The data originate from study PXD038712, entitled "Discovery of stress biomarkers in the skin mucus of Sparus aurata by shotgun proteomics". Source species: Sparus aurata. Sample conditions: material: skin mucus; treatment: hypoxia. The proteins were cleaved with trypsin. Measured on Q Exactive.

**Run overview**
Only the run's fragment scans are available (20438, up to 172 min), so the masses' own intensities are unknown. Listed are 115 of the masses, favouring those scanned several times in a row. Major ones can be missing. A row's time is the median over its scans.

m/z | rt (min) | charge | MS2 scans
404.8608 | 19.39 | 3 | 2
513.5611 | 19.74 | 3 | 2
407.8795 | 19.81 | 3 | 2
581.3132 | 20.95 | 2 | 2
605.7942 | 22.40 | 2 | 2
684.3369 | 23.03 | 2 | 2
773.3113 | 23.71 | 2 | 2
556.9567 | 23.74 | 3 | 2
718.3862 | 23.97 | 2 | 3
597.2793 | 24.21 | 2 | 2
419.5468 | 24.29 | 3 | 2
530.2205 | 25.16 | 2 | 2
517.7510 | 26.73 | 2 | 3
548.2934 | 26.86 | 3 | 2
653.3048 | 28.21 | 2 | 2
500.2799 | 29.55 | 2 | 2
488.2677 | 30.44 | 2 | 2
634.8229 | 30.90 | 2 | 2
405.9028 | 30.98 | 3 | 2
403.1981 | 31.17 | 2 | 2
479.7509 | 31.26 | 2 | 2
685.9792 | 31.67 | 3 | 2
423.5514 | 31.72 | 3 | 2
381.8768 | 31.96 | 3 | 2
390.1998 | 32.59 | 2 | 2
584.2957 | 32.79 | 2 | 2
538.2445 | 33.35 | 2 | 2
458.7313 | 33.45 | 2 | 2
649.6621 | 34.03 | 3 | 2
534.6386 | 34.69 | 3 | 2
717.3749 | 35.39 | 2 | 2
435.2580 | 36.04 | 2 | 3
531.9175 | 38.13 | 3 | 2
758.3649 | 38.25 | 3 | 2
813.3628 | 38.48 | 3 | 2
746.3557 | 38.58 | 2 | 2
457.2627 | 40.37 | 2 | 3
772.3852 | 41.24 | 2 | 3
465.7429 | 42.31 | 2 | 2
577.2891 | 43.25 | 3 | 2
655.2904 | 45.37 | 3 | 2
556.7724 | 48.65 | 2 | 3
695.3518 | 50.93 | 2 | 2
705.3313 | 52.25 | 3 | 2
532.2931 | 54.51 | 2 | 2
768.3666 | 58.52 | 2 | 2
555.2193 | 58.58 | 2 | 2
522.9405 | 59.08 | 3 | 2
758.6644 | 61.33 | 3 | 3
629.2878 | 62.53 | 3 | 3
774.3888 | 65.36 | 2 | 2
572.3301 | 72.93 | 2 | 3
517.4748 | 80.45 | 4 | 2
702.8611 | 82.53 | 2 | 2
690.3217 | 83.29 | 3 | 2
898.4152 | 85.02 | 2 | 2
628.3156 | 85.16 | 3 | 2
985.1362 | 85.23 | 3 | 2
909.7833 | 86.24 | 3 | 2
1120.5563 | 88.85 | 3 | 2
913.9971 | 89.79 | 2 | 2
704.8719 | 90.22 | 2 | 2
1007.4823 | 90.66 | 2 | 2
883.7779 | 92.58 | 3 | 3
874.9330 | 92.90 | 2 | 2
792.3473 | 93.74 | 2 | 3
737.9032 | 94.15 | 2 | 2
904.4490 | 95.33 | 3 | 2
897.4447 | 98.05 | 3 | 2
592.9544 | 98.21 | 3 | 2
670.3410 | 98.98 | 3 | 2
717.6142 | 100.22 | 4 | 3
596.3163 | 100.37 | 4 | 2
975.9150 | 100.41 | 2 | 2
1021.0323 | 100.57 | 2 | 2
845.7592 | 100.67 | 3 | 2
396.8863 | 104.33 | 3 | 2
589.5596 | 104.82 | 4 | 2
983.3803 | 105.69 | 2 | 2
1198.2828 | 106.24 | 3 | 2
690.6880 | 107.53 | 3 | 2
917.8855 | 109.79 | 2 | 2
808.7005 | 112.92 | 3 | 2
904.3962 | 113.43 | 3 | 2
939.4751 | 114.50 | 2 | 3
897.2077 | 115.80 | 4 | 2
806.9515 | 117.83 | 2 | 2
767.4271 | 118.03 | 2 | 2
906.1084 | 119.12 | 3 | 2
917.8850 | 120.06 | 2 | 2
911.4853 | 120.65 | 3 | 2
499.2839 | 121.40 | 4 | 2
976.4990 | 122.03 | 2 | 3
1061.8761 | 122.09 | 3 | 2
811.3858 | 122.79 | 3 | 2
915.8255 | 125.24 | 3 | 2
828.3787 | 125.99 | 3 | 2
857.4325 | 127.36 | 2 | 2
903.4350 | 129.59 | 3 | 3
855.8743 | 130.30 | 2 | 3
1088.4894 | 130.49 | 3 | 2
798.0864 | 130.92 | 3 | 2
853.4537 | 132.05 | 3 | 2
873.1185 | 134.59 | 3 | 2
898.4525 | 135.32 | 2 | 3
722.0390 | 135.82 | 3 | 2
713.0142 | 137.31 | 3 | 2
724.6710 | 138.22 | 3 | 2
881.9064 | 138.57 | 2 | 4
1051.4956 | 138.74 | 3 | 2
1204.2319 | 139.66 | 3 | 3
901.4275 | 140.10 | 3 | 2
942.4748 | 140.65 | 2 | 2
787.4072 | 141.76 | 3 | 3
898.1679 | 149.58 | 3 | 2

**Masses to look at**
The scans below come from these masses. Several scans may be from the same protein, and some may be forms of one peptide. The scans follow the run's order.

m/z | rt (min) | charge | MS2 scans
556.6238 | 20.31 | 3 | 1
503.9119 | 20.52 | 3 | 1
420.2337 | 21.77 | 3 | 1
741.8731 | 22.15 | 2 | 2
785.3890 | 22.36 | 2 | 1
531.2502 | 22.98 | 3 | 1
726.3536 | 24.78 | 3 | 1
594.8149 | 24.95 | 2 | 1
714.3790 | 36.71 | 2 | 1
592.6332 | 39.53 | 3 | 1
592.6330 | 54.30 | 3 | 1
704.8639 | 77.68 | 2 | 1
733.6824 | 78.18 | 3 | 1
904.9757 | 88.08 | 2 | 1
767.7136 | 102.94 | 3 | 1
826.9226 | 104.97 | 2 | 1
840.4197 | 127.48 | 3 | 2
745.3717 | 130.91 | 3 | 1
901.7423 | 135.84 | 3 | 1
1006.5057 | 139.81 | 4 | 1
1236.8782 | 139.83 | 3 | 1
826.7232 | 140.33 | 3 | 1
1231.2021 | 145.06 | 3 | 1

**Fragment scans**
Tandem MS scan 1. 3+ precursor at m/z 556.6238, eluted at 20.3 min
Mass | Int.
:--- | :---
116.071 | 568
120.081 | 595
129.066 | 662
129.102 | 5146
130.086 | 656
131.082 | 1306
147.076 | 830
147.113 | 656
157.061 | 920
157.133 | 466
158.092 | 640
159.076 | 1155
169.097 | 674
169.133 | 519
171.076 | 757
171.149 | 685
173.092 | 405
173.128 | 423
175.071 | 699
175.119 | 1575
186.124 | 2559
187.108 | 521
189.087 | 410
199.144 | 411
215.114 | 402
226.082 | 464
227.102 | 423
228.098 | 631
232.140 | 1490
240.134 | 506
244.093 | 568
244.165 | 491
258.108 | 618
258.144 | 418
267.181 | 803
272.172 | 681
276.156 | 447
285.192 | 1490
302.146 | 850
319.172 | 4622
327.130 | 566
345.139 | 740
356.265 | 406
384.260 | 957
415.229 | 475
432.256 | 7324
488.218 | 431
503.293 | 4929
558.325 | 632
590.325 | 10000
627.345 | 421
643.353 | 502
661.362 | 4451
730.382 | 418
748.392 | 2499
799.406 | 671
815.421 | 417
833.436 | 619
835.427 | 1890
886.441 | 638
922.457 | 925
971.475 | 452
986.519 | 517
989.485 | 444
Suggested sequence: GKVVSSSTSSSASAISGR
Confidence: 99%
Fragment annotation:
131.082  internal-SA-CO
147.076  internal-SS-CO
157.061  internal-SS-H2O
158.092  y1-NH3
159.076  internal-SA
169.097  b2-NH3
171.076  internal-ST-H2O
171.149  internal-VV-CO
175.071  internal-SS
175.119  y1
186.124  b2
187.108  internal-VS
189.087  internal-ST
199.144  internal-VV
215.114  y2-NH3
232.140  y2
240.134  internal-ISG-H2O
258.144  internal-ISG
267.181  b3-H2O
285.192  b3
302.146  y3-NH3
319.172  y3
356.265  a4
384.260  b4
415.229  y4-NH3
432.256  y4
503.293  y5
558.325  b6
590.325  y6
627.345  b7-H2O
643.353  y7-H2O
661.362  y7
730.382  y8-H2O
748.392  y8
815.421  b9-H2O
833.436  b9
835.427  y9
922.457  y10
989.485  b11-H2O

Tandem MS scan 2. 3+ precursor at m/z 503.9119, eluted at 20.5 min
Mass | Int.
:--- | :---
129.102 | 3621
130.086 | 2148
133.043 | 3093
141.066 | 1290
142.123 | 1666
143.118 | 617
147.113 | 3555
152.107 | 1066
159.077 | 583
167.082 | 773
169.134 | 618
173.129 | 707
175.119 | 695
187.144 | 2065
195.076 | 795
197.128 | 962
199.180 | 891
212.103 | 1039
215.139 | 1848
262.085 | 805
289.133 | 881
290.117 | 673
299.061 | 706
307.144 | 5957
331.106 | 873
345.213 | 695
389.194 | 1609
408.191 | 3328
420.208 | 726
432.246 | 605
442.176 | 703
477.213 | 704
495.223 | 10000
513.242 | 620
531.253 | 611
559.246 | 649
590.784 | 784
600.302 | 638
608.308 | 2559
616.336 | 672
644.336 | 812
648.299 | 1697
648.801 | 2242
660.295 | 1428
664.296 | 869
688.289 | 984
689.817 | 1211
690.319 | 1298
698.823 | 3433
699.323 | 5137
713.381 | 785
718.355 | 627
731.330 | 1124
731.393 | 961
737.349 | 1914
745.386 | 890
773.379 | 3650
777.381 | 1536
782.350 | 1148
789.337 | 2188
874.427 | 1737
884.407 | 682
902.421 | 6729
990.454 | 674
Suggested sequence: LTDRGTEEISTC[+57.0215]K
Confidence: 99%
Fragment annotation:
129.102  y1-H2O
130.086  y1-NH3
133.043  imm C(cam)
141.066  internal-GT-H2O
147.113  y1
159.077  internal-GT
187.144  a2
197.128  b2-H2O
215.139  b2
262.085  internal-TC[+57.0215]
289.133  y2-H2O
290.117  y2-NH3
307.144  y2
408.191  y3
477.213  y4-H2O
495.223  y4
590.784  y10(2+)
608.308  y5
644.336  b6
648.299  y11(2+)
648.801  y11(2+)+i
689.817  y12-H2O(2+)
690.319  y12-H2O(2+)+i
698.823  y12(2+)
699.323  y12(2+)+i
737.349  y6
745.386  a7
773.379  b7
874.427  a8
884.407  b8-H2O
902.421  b8

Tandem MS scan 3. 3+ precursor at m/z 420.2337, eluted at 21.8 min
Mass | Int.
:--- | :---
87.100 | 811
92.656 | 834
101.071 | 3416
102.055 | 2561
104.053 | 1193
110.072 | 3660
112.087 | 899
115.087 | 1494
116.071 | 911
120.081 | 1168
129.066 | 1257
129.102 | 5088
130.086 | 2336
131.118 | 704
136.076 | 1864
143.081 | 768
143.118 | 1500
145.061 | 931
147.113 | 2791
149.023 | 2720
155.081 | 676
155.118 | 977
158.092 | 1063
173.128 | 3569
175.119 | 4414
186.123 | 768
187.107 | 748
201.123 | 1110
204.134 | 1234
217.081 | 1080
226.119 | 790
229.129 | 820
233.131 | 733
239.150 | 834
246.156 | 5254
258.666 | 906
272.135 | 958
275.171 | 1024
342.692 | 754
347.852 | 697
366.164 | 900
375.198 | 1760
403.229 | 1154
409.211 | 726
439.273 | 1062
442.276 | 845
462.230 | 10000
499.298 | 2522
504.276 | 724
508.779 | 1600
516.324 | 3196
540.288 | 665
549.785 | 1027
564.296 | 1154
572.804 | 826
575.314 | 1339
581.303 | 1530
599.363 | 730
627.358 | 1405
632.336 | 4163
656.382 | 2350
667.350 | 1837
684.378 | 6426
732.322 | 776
Suggested sequence: VRVSGQGLSEAR
Confidence: 99%
Fragment annotation:
101.071  imm Q
102.055  imm E
112.087  imm R-NH3
120.081  b2-NH3(2+)
158.092  y1-NH3
175.119  y1
229.129  y2-NH3
239.150  b2-NH3
246.156  y2
342.692  b7(2+)
375.198  y3
409.211  y8(2+)
442.276  b4
462.230  y4
499.298  b5
575.314  y5
599.363  a6
627.358  b6
632.336  y6
656.382  a7
667.350  b7-NH3
684.378  b7

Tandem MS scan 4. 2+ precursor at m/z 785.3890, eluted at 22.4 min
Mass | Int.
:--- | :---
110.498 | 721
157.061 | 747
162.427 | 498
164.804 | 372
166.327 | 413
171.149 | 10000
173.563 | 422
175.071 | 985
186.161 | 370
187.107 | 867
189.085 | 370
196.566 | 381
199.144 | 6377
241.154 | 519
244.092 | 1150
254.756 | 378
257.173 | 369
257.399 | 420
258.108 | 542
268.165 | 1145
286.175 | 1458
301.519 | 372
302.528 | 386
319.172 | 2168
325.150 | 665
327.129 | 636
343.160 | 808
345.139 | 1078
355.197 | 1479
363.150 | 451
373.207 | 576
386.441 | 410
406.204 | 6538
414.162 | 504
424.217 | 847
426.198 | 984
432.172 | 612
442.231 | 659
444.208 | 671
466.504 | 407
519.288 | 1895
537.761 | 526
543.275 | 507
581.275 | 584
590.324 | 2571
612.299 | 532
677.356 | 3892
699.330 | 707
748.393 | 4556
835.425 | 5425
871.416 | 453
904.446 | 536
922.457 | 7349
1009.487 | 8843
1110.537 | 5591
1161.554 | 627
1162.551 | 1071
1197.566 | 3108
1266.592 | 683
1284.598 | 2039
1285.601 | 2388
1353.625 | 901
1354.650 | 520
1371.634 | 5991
Suggested sequence: VVSSSTSSSASAISGRS
Confidence: 99%
Fragment annotation:
157.061  internal-SS-H2O
171.149  a2
175.071  internal-SS
187.107  internal-VS
189.085  internal-ST
199.144  b2
268.165  b3-H2O
286.175  b3
319.172  y3
355.197  b4-H2O
363.150  internal-SSST
373.207  b4
406.204  y4
442.231  b5-H2O
519.288  y5
543.275  b6-H2O
590.324  y6
677.356  y7
748.393  y8
835.425  y9
904.446  y10-H2O
922.457  y10
1009.487  y11
1110.537  y12
1197.566  y13
1266.592  y14-H2O
1284.598  y14
1285.601  y14+i
1353.625  y15-H2O
1371.634  y15

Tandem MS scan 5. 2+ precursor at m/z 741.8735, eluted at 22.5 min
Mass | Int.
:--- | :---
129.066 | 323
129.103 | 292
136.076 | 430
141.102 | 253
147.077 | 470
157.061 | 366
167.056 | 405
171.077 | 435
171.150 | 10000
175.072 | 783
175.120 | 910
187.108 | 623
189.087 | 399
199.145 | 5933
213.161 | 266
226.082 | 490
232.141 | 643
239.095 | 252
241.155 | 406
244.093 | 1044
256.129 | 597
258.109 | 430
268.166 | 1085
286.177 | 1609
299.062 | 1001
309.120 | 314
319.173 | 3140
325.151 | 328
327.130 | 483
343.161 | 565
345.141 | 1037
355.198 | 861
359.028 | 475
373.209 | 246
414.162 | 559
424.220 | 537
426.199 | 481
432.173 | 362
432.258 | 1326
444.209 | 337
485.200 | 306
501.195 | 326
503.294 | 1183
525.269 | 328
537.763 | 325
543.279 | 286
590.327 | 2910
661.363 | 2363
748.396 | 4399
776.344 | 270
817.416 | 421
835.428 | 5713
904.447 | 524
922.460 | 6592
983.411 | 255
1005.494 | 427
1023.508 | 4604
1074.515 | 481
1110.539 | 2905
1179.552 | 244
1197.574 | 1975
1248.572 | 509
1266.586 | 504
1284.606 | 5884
Against scan 4, this peptide measures about 87.03 Da lighter. Recurring here: scan 4's b2, b3 and b4. Moved by the same mass: scan 4's y3 to 232.141 (y2 here), y4 to 319.173 (y3 here), y5 to 432.258 (y4 here), y6 to 503.294 (y5 here), y7 to 590.327 (y6 here).
Suggested sequence: VVSSSTSSSASAISGR
Confidence: 99%
Fragment annotation:
147.077  internal-SS-CO
157.061  internal-SS-H2O
171.077  internal-ST-H2O
171.150  a2
175.072  internal-SS
175.120  y1
187.108  internal-VS
189.087  internal-ST
199.145  b2
232.141  y2
268.166  b3-H2O
286.177  b3
319.173  y3
355.198  b4-H2O
373.209  b4
432.258  y4
503.294  y5
543.279  b6-H2O
590.327  y6
661.363  y7
748.396  y8
817.416  y9-H2O
835.428  y9
904.447  y10-H2O
922.460  y10
1005.494  y11-H2O
1023.508  y11
1110.539  y12
1179.552  y13-H2O
1197.574  y13
1266.586  y14-H2O
1284.606  y14

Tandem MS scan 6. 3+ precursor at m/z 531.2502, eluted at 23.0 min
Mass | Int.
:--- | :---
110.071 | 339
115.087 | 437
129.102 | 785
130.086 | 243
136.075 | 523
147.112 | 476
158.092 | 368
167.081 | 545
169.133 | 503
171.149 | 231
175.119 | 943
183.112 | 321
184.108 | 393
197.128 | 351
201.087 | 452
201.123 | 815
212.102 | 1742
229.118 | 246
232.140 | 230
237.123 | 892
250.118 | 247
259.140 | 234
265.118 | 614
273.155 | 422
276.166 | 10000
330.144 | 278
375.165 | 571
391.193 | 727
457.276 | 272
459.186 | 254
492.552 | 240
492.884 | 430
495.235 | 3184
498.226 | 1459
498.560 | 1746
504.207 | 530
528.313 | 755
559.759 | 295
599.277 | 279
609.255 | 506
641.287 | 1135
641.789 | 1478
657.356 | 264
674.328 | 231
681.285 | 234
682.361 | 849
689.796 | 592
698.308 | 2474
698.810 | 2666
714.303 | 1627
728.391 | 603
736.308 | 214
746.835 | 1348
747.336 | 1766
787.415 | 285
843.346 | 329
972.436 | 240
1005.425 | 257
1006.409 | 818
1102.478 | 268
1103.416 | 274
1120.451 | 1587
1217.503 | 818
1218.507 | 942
Suggested sequence: VPNYEPRETDDTR
Confidence: 99%
Fragment annotation:
136.075  imm Y
158.092  y1-NH3
169.133  a2
175.119  y1
184.108  internal-PN-CO
197.128  b2
212.102  internal-PN
259.140  y2-NH3
276.166  y2
375.165  internal-PNY
391.193  y3
495.235  y8(2+)
498.226  y12(3+)
498.560  y12(3+)+i
504.207  internal-PNYE
559.759  y9(2+)
599.277  internal-PRETD
641.287  y10(2+)
641.789  y10(2+)+i
689.796  y11-NH3(2+)
698.308  y11(2+)
698.810  y11(2+)+i
714.303  internal-PRETDD
736.308  y6
746.835  y12(2+)
747.336  y12(2+)+i
972.436  y8-NH3

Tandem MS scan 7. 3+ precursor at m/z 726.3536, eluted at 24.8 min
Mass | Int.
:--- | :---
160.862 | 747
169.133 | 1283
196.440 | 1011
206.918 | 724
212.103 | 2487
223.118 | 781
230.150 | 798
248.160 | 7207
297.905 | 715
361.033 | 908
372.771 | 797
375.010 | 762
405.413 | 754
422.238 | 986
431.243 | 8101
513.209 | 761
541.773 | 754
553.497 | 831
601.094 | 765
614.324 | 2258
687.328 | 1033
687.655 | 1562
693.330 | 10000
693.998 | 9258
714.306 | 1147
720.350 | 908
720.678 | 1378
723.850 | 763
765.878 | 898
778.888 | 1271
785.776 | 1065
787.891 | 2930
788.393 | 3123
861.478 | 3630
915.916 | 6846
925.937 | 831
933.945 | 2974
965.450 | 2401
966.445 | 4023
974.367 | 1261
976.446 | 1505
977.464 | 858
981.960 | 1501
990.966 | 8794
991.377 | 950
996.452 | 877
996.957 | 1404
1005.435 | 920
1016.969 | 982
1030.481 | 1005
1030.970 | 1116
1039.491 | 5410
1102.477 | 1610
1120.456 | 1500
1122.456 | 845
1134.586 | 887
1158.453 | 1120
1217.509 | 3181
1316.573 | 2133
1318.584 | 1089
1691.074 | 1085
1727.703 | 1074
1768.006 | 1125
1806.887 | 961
Against scan 6, the neutral mass is about 585.31 Da heavier. Moved by the same mass, divided by the ion's charge: that scan's y2 to 861.478 (y7 here), y8(2+) to 787.891 (y13(2+) here), y10(2+) to 933.945 (y15(2+) here), y11(2+) to 990.966 (y16(2+) here), y12(2+) to 1039.491 (y17(2+) here).
Suggested sequence: VPNYEPRETDDTRQVETK
Confidence: 90%
Fragment annotation:
169.133  a2
212.103  internal-PN
230.150  y2-H2O
248.160  y2
422.238  y7-H2O(2+)
431.243  y7(2+)
693.330  y17(3+)
714.306  internal-PRETDD
720.350  prec-H2O(3+)
720.678  prec-NH3(3+)
778.888  y13-H2O(2+)
787.891  y13(2+)
788.393  y13(2+)+i
861.478  y7
933.945  y15(2+)
965.450  b16(2+)
981.960  y16-H2O(2+)
990.966  y16(2+)
1030.481  y17-H2O(2+)
1030.970  y17-NH3(2+)
1039.491  y17(2+)
1316.573  b11

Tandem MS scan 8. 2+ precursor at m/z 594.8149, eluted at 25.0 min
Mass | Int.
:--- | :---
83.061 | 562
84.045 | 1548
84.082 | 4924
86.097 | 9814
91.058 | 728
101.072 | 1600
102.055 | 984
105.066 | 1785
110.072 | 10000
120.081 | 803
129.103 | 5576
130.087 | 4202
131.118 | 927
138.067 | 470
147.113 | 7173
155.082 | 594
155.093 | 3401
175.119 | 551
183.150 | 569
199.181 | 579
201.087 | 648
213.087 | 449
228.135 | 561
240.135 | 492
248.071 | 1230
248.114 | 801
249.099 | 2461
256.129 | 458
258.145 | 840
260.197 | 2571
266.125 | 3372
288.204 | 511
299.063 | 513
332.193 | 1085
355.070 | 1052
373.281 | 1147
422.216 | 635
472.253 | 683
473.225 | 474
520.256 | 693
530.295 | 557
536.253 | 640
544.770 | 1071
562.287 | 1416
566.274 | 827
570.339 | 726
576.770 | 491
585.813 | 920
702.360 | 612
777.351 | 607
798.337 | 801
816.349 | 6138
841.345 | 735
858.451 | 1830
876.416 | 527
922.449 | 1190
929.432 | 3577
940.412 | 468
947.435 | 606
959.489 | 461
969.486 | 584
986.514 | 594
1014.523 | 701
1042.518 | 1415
Suggested sequence: EARDTQDLLK
Confidence: 98%
Fragment annotation:
84.045  imm E-H2O
84.082  imm K-NH3
86.097  imm L/I
101.072  imm Q
102.055  a1
129.103  y1-H2O
130.087  y1-NH3
147.113  y1
201.087  b2
260.197  y2
373.281  y3
530.295  y9(2+)
585.813  prec-H2O(2+)
798.337  b7-H2O
816.349  b7
929.432  b8
1014.523  a9
1042.518  b9

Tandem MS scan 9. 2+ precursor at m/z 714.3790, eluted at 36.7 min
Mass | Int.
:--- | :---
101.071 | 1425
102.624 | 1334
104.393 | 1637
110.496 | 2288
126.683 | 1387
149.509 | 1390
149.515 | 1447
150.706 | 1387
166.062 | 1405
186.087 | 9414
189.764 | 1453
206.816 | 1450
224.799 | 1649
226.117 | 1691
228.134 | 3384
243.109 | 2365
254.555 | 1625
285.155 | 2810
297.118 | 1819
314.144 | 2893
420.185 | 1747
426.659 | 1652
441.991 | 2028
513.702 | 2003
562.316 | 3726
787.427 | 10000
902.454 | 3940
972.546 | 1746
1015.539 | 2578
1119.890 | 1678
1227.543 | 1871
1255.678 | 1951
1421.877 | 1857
Suggested sequence: GQVQLDPQTVQSK
Confidence: 99%
Fragment annotation:
101.071  imm Q
186.087  b2
226.117  internal-PQ
228.134  internal-QV
285.155  b3
562.316  y5
787.427  y7
902.454  y8
1015.539  y9

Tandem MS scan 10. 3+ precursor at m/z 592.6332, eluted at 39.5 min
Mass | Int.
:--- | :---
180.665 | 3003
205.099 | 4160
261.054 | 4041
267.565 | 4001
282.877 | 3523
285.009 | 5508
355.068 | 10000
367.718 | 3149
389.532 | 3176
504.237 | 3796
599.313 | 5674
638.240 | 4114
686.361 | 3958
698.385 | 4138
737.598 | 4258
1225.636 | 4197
Suggested sequence: LAREEVAPADM[+15.9949]TSLEK
Confidence: 60%
Other contenders: none of these (40%)
Fragment annotation:
504.237  y9(2+)
599.313  b5
698.385  b6

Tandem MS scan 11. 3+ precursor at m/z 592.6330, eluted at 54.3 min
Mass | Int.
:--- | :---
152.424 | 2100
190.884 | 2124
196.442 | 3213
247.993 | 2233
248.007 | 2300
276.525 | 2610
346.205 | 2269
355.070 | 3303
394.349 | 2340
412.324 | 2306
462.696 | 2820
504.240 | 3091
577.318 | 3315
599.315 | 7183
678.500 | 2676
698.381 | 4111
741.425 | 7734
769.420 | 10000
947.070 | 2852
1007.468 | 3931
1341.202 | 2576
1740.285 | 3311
Suggested sequence: LAREEVAPADM[+15.9949]TSLEK
Confidence: 90%
Fragment annotation:
504.240  y9(2+)
577.318  y5
599.315  b5
698.381  b6
741.425  a7
769.420  b7
1007.468  y9

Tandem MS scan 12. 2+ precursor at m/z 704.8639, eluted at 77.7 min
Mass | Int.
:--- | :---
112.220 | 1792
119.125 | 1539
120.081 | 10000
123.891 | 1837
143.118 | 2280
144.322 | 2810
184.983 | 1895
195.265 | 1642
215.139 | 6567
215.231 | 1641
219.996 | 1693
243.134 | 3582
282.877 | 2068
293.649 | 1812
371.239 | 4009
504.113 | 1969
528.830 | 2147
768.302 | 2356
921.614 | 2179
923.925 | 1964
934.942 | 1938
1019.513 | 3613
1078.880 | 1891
Suggested sequence: unassigned

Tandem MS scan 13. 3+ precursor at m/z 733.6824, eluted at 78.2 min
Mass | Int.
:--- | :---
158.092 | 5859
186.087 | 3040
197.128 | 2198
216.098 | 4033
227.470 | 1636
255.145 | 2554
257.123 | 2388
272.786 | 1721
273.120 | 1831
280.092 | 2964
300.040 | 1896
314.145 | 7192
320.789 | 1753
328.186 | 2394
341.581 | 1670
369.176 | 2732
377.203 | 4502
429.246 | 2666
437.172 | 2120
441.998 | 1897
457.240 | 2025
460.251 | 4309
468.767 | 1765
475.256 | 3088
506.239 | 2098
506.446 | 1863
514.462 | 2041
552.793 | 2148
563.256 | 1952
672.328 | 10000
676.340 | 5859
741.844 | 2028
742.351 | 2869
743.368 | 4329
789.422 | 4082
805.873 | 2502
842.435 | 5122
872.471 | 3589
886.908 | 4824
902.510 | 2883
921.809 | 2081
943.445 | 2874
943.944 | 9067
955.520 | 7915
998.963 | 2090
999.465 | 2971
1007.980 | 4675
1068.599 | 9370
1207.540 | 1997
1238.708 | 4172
Suggested sequence: NAQLYQQAVRDYENETEK
Confidence: 90%
Fragment annotation:
158.092  a2
186.087  b2
314.145  b3
377.203  y3
506.239  y4
886.908  y14(2+)
943.445  y15(2+)
998.963  y16-NH3(2+)
999.465  y16-NH3(2+)+i

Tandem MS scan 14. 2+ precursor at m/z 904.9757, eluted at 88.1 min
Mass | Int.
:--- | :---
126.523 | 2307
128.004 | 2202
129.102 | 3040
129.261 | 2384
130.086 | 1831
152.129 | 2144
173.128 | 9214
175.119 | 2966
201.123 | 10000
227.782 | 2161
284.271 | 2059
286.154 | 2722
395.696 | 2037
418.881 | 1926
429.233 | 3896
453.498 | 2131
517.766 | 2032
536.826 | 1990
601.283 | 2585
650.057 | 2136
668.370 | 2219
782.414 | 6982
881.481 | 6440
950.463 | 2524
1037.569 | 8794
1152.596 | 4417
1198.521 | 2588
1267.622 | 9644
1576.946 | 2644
Suggested sequence: SILDLDDGVVSQTYKR
Confidence: 99%
Fragment annotation:
173.128  a2
175.119  y1
201.123  b2
429.233  b4
782.414  y6
881.481  y7
1037.569  y9
1152.596  y10
1267.622  y11

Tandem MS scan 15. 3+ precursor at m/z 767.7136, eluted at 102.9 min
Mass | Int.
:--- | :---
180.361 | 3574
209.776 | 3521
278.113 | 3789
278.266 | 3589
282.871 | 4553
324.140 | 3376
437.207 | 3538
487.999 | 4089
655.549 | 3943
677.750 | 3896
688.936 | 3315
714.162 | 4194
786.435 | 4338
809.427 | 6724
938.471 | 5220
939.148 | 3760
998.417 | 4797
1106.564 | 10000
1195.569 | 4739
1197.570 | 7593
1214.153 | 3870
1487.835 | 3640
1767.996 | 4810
Suggested sequence: AGGPGLERAEAGEPAEFSIWTR
Confidence: 60%
Other contenders: none of these (40%)
Fragment annotation:
809.427  b9
938.471  b10
1106.564  y9
1195.569  b13

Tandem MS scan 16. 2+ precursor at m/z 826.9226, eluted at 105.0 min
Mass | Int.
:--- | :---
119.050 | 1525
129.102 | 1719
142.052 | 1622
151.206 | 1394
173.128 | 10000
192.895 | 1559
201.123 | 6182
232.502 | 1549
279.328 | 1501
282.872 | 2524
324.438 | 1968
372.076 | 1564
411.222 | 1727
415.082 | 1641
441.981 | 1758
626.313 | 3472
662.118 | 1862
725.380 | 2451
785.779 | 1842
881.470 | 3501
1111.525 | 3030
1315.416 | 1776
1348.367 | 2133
Compared with scan 14, this peptide measures about 156.11 Da lighter. Shared peaks include that scan's b2. Moved by the same mass: scan 14's y6 to 626.313 (y5 here), y7 to 725.380 (y6 here), y9 to 881.470 (y8 here), y11 to 1111.525 (y10 here).
Suggested sequence: SILDLDDGVVSQTYK
Confidence: 90%
Fragment annotation:
129.102  y1-H2O
173.128  a2
201.123  b2
411.222  y3
626.313  y5
725.380  y6
881.470  y8
1111.525  y10

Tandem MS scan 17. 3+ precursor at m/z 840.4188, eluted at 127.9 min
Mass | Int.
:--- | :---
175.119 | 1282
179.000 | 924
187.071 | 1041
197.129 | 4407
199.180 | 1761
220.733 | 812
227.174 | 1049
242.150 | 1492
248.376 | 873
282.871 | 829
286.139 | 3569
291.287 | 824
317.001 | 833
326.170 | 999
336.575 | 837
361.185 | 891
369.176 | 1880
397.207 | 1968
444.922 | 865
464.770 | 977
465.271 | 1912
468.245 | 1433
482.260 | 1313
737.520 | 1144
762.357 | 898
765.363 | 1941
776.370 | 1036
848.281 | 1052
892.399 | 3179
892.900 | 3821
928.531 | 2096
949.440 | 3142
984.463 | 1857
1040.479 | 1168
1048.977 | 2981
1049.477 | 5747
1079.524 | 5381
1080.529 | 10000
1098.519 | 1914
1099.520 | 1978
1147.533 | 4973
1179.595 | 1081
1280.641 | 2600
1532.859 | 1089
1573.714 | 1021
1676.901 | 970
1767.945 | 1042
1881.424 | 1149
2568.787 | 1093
Suggested sequence: LLPVEALCEYDTEDGQILRGER
Confidence: 90%
Fragment annotation:
175.119  y1
199.180  a2
227.174  b2
326.170  internal-PVE
361.185  y3
397.207  internal-PVEA
464.770  y8(2+)
776.370  y13(2+)
892.399  y15(2+)
892.900  y15(2+)+i
928.531  y8
984.463  y17(2+)
1040.479  y18-NH3(2+)
1048.977  y18(2+)
1049.477  y18(2+)+i
1098.519  y19(2+)
1573.714  b14-H2O

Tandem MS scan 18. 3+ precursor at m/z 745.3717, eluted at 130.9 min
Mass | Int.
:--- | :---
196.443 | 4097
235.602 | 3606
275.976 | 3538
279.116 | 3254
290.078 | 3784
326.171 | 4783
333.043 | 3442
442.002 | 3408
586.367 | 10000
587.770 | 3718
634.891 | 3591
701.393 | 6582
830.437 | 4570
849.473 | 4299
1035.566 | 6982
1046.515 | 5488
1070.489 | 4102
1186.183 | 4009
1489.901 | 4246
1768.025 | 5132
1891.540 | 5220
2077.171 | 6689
Suggested sequence: LLPVEALC[+57.0215]EYDTEDGQILR
Confidence: 60%
Other contenders: none of these (40%)
Fragment annotation:
326.171  internal-PVE
586.367  y5
701.393  y6
830.437  y7
1046.515  y9

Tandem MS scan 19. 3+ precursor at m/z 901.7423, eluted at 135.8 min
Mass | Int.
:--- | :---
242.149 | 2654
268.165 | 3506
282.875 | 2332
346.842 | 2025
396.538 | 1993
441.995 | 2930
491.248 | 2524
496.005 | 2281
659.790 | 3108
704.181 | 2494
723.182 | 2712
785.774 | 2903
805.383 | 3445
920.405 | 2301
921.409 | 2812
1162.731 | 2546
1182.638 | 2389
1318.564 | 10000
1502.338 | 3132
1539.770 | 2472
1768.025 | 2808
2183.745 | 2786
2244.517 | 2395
Suggested sequence: ALGALVDSC[+57.0215]APGLC[+57.0215]PDWDQWDQTK
Confidence: 60%
Other contenders: none of these (40%)
Fragment annotation:
242.149  b3
268.165  internal-PGL
491.248  y4
659.790  y10(2+)
805.383  y6
920.405  y7
1318.564  y10

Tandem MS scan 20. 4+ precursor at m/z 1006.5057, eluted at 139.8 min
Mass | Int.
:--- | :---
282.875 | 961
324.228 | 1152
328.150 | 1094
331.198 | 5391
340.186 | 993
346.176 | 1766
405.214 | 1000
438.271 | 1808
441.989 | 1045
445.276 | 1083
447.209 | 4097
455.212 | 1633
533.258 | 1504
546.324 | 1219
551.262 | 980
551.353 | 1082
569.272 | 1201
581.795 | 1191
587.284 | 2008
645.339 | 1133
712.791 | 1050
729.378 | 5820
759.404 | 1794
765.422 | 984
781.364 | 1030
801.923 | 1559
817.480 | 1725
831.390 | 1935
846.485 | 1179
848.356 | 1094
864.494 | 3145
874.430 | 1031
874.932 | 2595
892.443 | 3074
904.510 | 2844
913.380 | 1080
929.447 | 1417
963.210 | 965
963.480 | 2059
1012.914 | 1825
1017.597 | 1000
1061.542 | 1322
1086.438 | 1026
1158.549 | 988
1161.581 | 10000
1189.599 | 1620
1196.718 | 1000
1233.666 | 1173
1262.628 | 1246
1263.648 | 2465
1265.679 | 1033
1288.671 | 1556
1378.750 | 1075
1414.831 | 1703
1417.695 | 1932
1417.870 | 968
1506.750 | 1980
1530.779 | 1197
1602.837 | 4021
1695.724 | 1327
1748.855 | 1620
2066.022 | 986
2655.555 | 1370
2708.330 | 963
Suggested sequence: FIPRETGPYQVELTYDGVPIPGSPFTPTAYPVSDPSK
Confidence: 90%
Fragment annotation:
331.198  y3
346.176  internal-PFT
533.258  y5
587.284  internal-PGSPFT
729.378  y7
874.430  y17(2+)
892.443  y8
963.480  y9
1061.542  b9
1161.581  y11
1189.599  b10
1262.628  y12
1288.671  b11
1506.750  y14
2066.022  b18
Probable second peptide in the scan: INPLLPQKPVAGSVPEIDMLSGTITGQLK, charge 3, m/z 1006.23; its peaks: b4 438.271, y4 445.276, y5 546.324, b5 551.353, y8 817.480, y9 904.510, y10 1017.597, y15 1602.837

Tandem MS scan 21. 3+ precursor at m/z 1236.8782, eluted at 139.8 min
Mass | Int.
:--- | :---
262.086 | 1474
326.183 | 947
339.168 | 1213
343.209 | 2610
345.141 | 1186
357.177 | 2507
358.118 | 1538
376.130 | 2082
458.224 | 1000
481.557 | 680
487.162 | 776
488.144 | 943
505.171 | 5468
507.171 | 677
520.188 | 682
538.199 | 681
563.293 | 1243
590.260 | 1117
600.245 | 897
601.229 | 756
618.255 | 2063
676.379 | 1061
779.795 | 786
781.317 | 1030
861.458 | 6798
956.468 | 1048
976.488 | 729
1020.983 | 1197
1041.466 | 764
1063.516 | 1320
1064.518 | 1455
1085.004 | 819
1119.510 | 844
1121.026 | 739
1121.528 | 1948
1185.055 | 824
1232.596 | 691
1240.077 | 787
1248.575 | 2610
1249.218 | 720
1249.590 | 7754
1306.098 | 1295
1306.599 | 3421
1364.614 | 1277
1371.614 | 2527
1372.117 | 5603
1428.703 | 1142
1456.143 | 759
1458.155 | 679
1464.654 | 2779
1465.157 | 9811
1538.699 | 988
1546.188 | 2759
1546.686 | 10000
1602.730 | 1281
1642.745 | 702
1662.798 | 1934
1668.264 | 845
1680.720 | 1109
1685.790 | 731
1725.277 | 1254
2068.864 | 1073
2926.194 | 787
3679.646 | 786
Suggested sequence: C[+57.0215]TNELYWMDQQAEERLNYDWSDANLGYPAR
Confidence: 99%
Fragment annotation:
262.086  b2
326.183  y3-NH3
339.168  internal-NEL-H2O
343.209  y3
345.141  internal-TNE
357.177  internal-NEL
358.118  b3-H2O
376.130  b3
458.224  internal-TNEL
487.162  b4-H2O
488.144  b4-NH3
505.171  b4
563.293  y5
590.260  a5
600.245  b5-H2O
601.229  b5-NH3
618.255  b5
676.379  y6
781.317  b6
861.458  y8
976.488  y9
1063.516  y10
1064.518  y10+i
1085.004  y18(2+)
1240.077  y21-NH3(2+)
1248.575  y21(2+)
1249.590  y11
1306.098  y22(2+)
1306.599  y22(2+)+i
1364.614  y12
1371.614  y23(2+)
1372.117  y23(2+)+i
1456.143  y24-NH3(2+)
1464.654  y24(2+)
1546.188  y25(2+)
1602.730  y26(2+)

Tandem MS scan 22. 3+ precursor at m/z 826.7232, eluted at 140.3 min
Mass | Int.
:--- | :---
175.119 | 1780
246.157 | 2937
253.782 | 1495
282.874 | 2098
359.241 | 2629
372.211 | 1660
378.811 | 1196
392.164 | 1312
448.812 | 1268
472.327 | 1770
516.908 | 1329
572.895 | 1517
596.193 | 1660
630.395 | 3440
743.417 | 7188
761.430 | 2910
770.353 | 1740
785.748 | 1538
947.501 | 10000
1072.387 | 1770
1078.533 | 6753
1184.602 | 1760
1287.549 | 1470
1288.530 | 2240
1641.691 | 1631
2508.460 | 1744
Suggested sequence: NSNSSIGGGGGGGGGGGGLMGEMSAILAR
Confidence: 90%
Fragment annotation:
175.119  y1
246.157  y2
359.241  y3
472.327  y4
630.395  y6
761.430  y7
947.501  y9
1078.533  y10

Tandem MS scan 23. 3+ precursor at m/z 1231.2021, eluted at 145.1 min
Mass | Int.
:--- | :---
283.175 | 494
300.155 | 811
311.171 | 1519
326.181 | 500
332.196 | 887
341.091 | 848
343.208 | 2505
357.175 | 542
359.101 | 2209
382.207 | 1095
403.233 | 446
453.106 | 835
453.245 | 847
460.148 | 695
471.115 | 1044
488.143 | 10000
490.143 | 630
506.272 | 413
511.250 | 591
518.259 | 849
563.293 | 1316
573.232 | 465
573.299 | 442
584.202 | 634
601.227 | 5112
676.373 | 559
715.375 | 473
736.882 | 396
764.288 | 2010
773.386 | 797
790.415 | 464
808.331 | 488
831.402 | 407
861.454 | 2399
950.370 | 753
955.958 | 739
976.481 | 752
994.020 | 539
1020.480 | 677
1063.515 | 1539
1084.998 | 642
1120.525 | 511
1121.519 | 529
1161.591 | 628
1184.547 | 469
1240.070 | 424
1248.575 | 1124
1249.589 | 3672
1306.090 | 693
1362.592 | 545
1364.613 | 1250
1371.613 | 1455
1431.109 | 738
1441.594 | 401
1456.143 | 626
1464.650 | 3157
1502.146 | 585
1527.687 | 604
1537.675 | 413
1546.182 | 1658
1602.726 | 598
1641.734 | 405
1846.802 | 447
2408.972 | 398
Against scan 21, this peptide measures about 17.03 Da lighter. Shared peaks include that scan's y12, y18(2+), y21(2+), y22(2+), y23(2+), y24(2+), y25(2+) and y26(2+). Shifted by that mass: scan 21's b3 to 359.101, b4 to 488.143, b5 to 601.227, b6 to 764.288.
Suggested sequence: C[+57.0215]TN[-17.0265]ELYWMDQQAEERLNYDWSDANLGYPAR
Confidence: 75%
Other contenders: none of these (25%)
Fragment annotation:
326.181  y3-NH3
341.091  b3-H2O
343.208  y3
359.101  b3
460.148  a4
471.115  b4-NH3
488.143  b4
506.272  y4
563.293  y5
573.232  a5
584.202  b5-NH3
601.227  b5
676.373  y6
764.288  b6
773.386  y7-NH3
790.415  y7
861.454  y8
950.370  b7
955.958  y16(2+)
976.481  y9
1020.480  y17(2+)
1063.515  y10
1084.998  y18(2+)
1120.525  y19(2+)
1184.547  y20(2+)
1240.070  y21-NH3(2+)
1248.575  y21(2+)
1249.589  y11
1306.090  y22(2+)
1364.613  y12
1371.613  y23(2+)
1456.143  y24-NH3(2+)
1464.650  y24(2+)
1527.687  y13
1537.675  y25-NH3(2+)
1546.182  y25(2+)
1602.726  y26(2+)
1641.734  y14

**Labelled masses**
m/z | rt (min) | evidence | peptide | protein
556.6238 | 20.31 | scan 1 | GKVVSSSTSSSASAISGR | Keratin, type I cytoskeletal 13-like (A0A671WDD1) (or a close relative)
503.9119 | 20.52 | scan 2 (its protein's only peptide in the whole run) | LTDRGTEEISTC[+57.0215]K | STAMBP (rests on one peptide)
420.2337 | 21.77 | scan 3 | VRVSGQGLSEAR | flna
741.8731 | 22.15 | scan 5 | VVSSSTSSSASAISGR | Keratin, type I cytoskeletal 13-like (A0A671WDD1) (or a close relative)
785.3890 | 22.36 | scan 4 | VVSSSTSSSASAISGRS | Keratin, type I cytoskeletal 13-like (A0A671WDD1) (or a close relative)
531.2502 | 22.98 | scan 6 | VPNYEPRETDDTR | PPL
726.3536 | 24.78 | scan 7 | VPNYEPRETDDTRQVETK | PPL
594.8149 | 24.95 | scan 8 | EARDTQDLLK | PPL
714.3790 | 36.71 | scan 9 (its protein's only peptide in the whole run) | GQVQLDPQTVQSK | ABR (rests on one peptide)
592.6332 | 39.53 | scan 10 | LAREEVAPADM[+15.9949]TSLEK (uncertain) | PPL, if the peptide is right
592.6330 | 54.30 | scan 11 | LAREEVAPADM[+15.9949]TSLEK | PPL
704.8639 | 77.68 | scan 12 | unlabelled | -
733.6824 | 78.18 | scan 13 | NAQLYQQAVRDYENETEK | PPL
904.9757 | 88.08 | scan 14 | SILDLDDGVVSQTYKR | PPL
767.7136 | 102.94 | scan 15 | AGGPGLERAEAGEPAEFSIWTR (uncertain) | flna, if the peptide is right
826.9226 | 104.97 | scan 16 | SILDLDDGVVSQTYK | PPL
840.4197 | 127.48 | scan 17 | LLPVEALCEYDTEDGQILRGER | PPL
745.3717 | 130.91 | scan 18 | LLPVEALC[+57.0215]EYDTEDGQILR (uncertain) | PPL, if the peptide is right
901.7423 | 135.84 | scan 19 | ALGALVDSC[+57.0215]APGLC[+57.0215]PDWDQWDQTK (uncertain) | flna, if the peptide is right
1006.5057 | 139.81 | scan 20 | FIPRETGPYQVELTYDGVPIPGSPFTPTAYPVSDPSK | flna
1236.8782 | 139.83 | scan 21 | C[+57.0215]TNELYWMDQQAEERLNYDWSDANLGYPAR | PPL
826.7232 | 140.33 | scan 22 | NSNSSIGGGGGGGGGGGGLMGEMSAILAR | vaspb
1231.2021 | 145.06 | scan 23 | C[+57.0215]TN[-17.0265]ELYWMDQQAEERLNYDWSDANLGYPAR (uncertain) | PPL, if the peptide is right

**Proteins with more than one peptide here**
- Scans 1, 4 and 5: 3 peptides of Keratin, type I cytoskeletal 13-like (LOC115575999, A0A671WDD1). These scans cover residues 437-455 of its 457 residues.
- Scans 3 and 20: 2 peptides of Filamin A (flna, A0A671TL89). These scans cover residues 1035-1071 and 1967-1978 of its 2561 residues. Scans 15 and 19 may belong here too.
- Scans 6, 7, 8, 11, 13, 14, 16, 17 and 21: 9 peptides of Periplakin (PPL, A0A671V0I1). These scans cover residues 218-247, 324-333, 397-418, 635-650, 749-766, 790-807 and 810-825 of its 1758 residues. Scans 10, 18 and 23 may belong here too.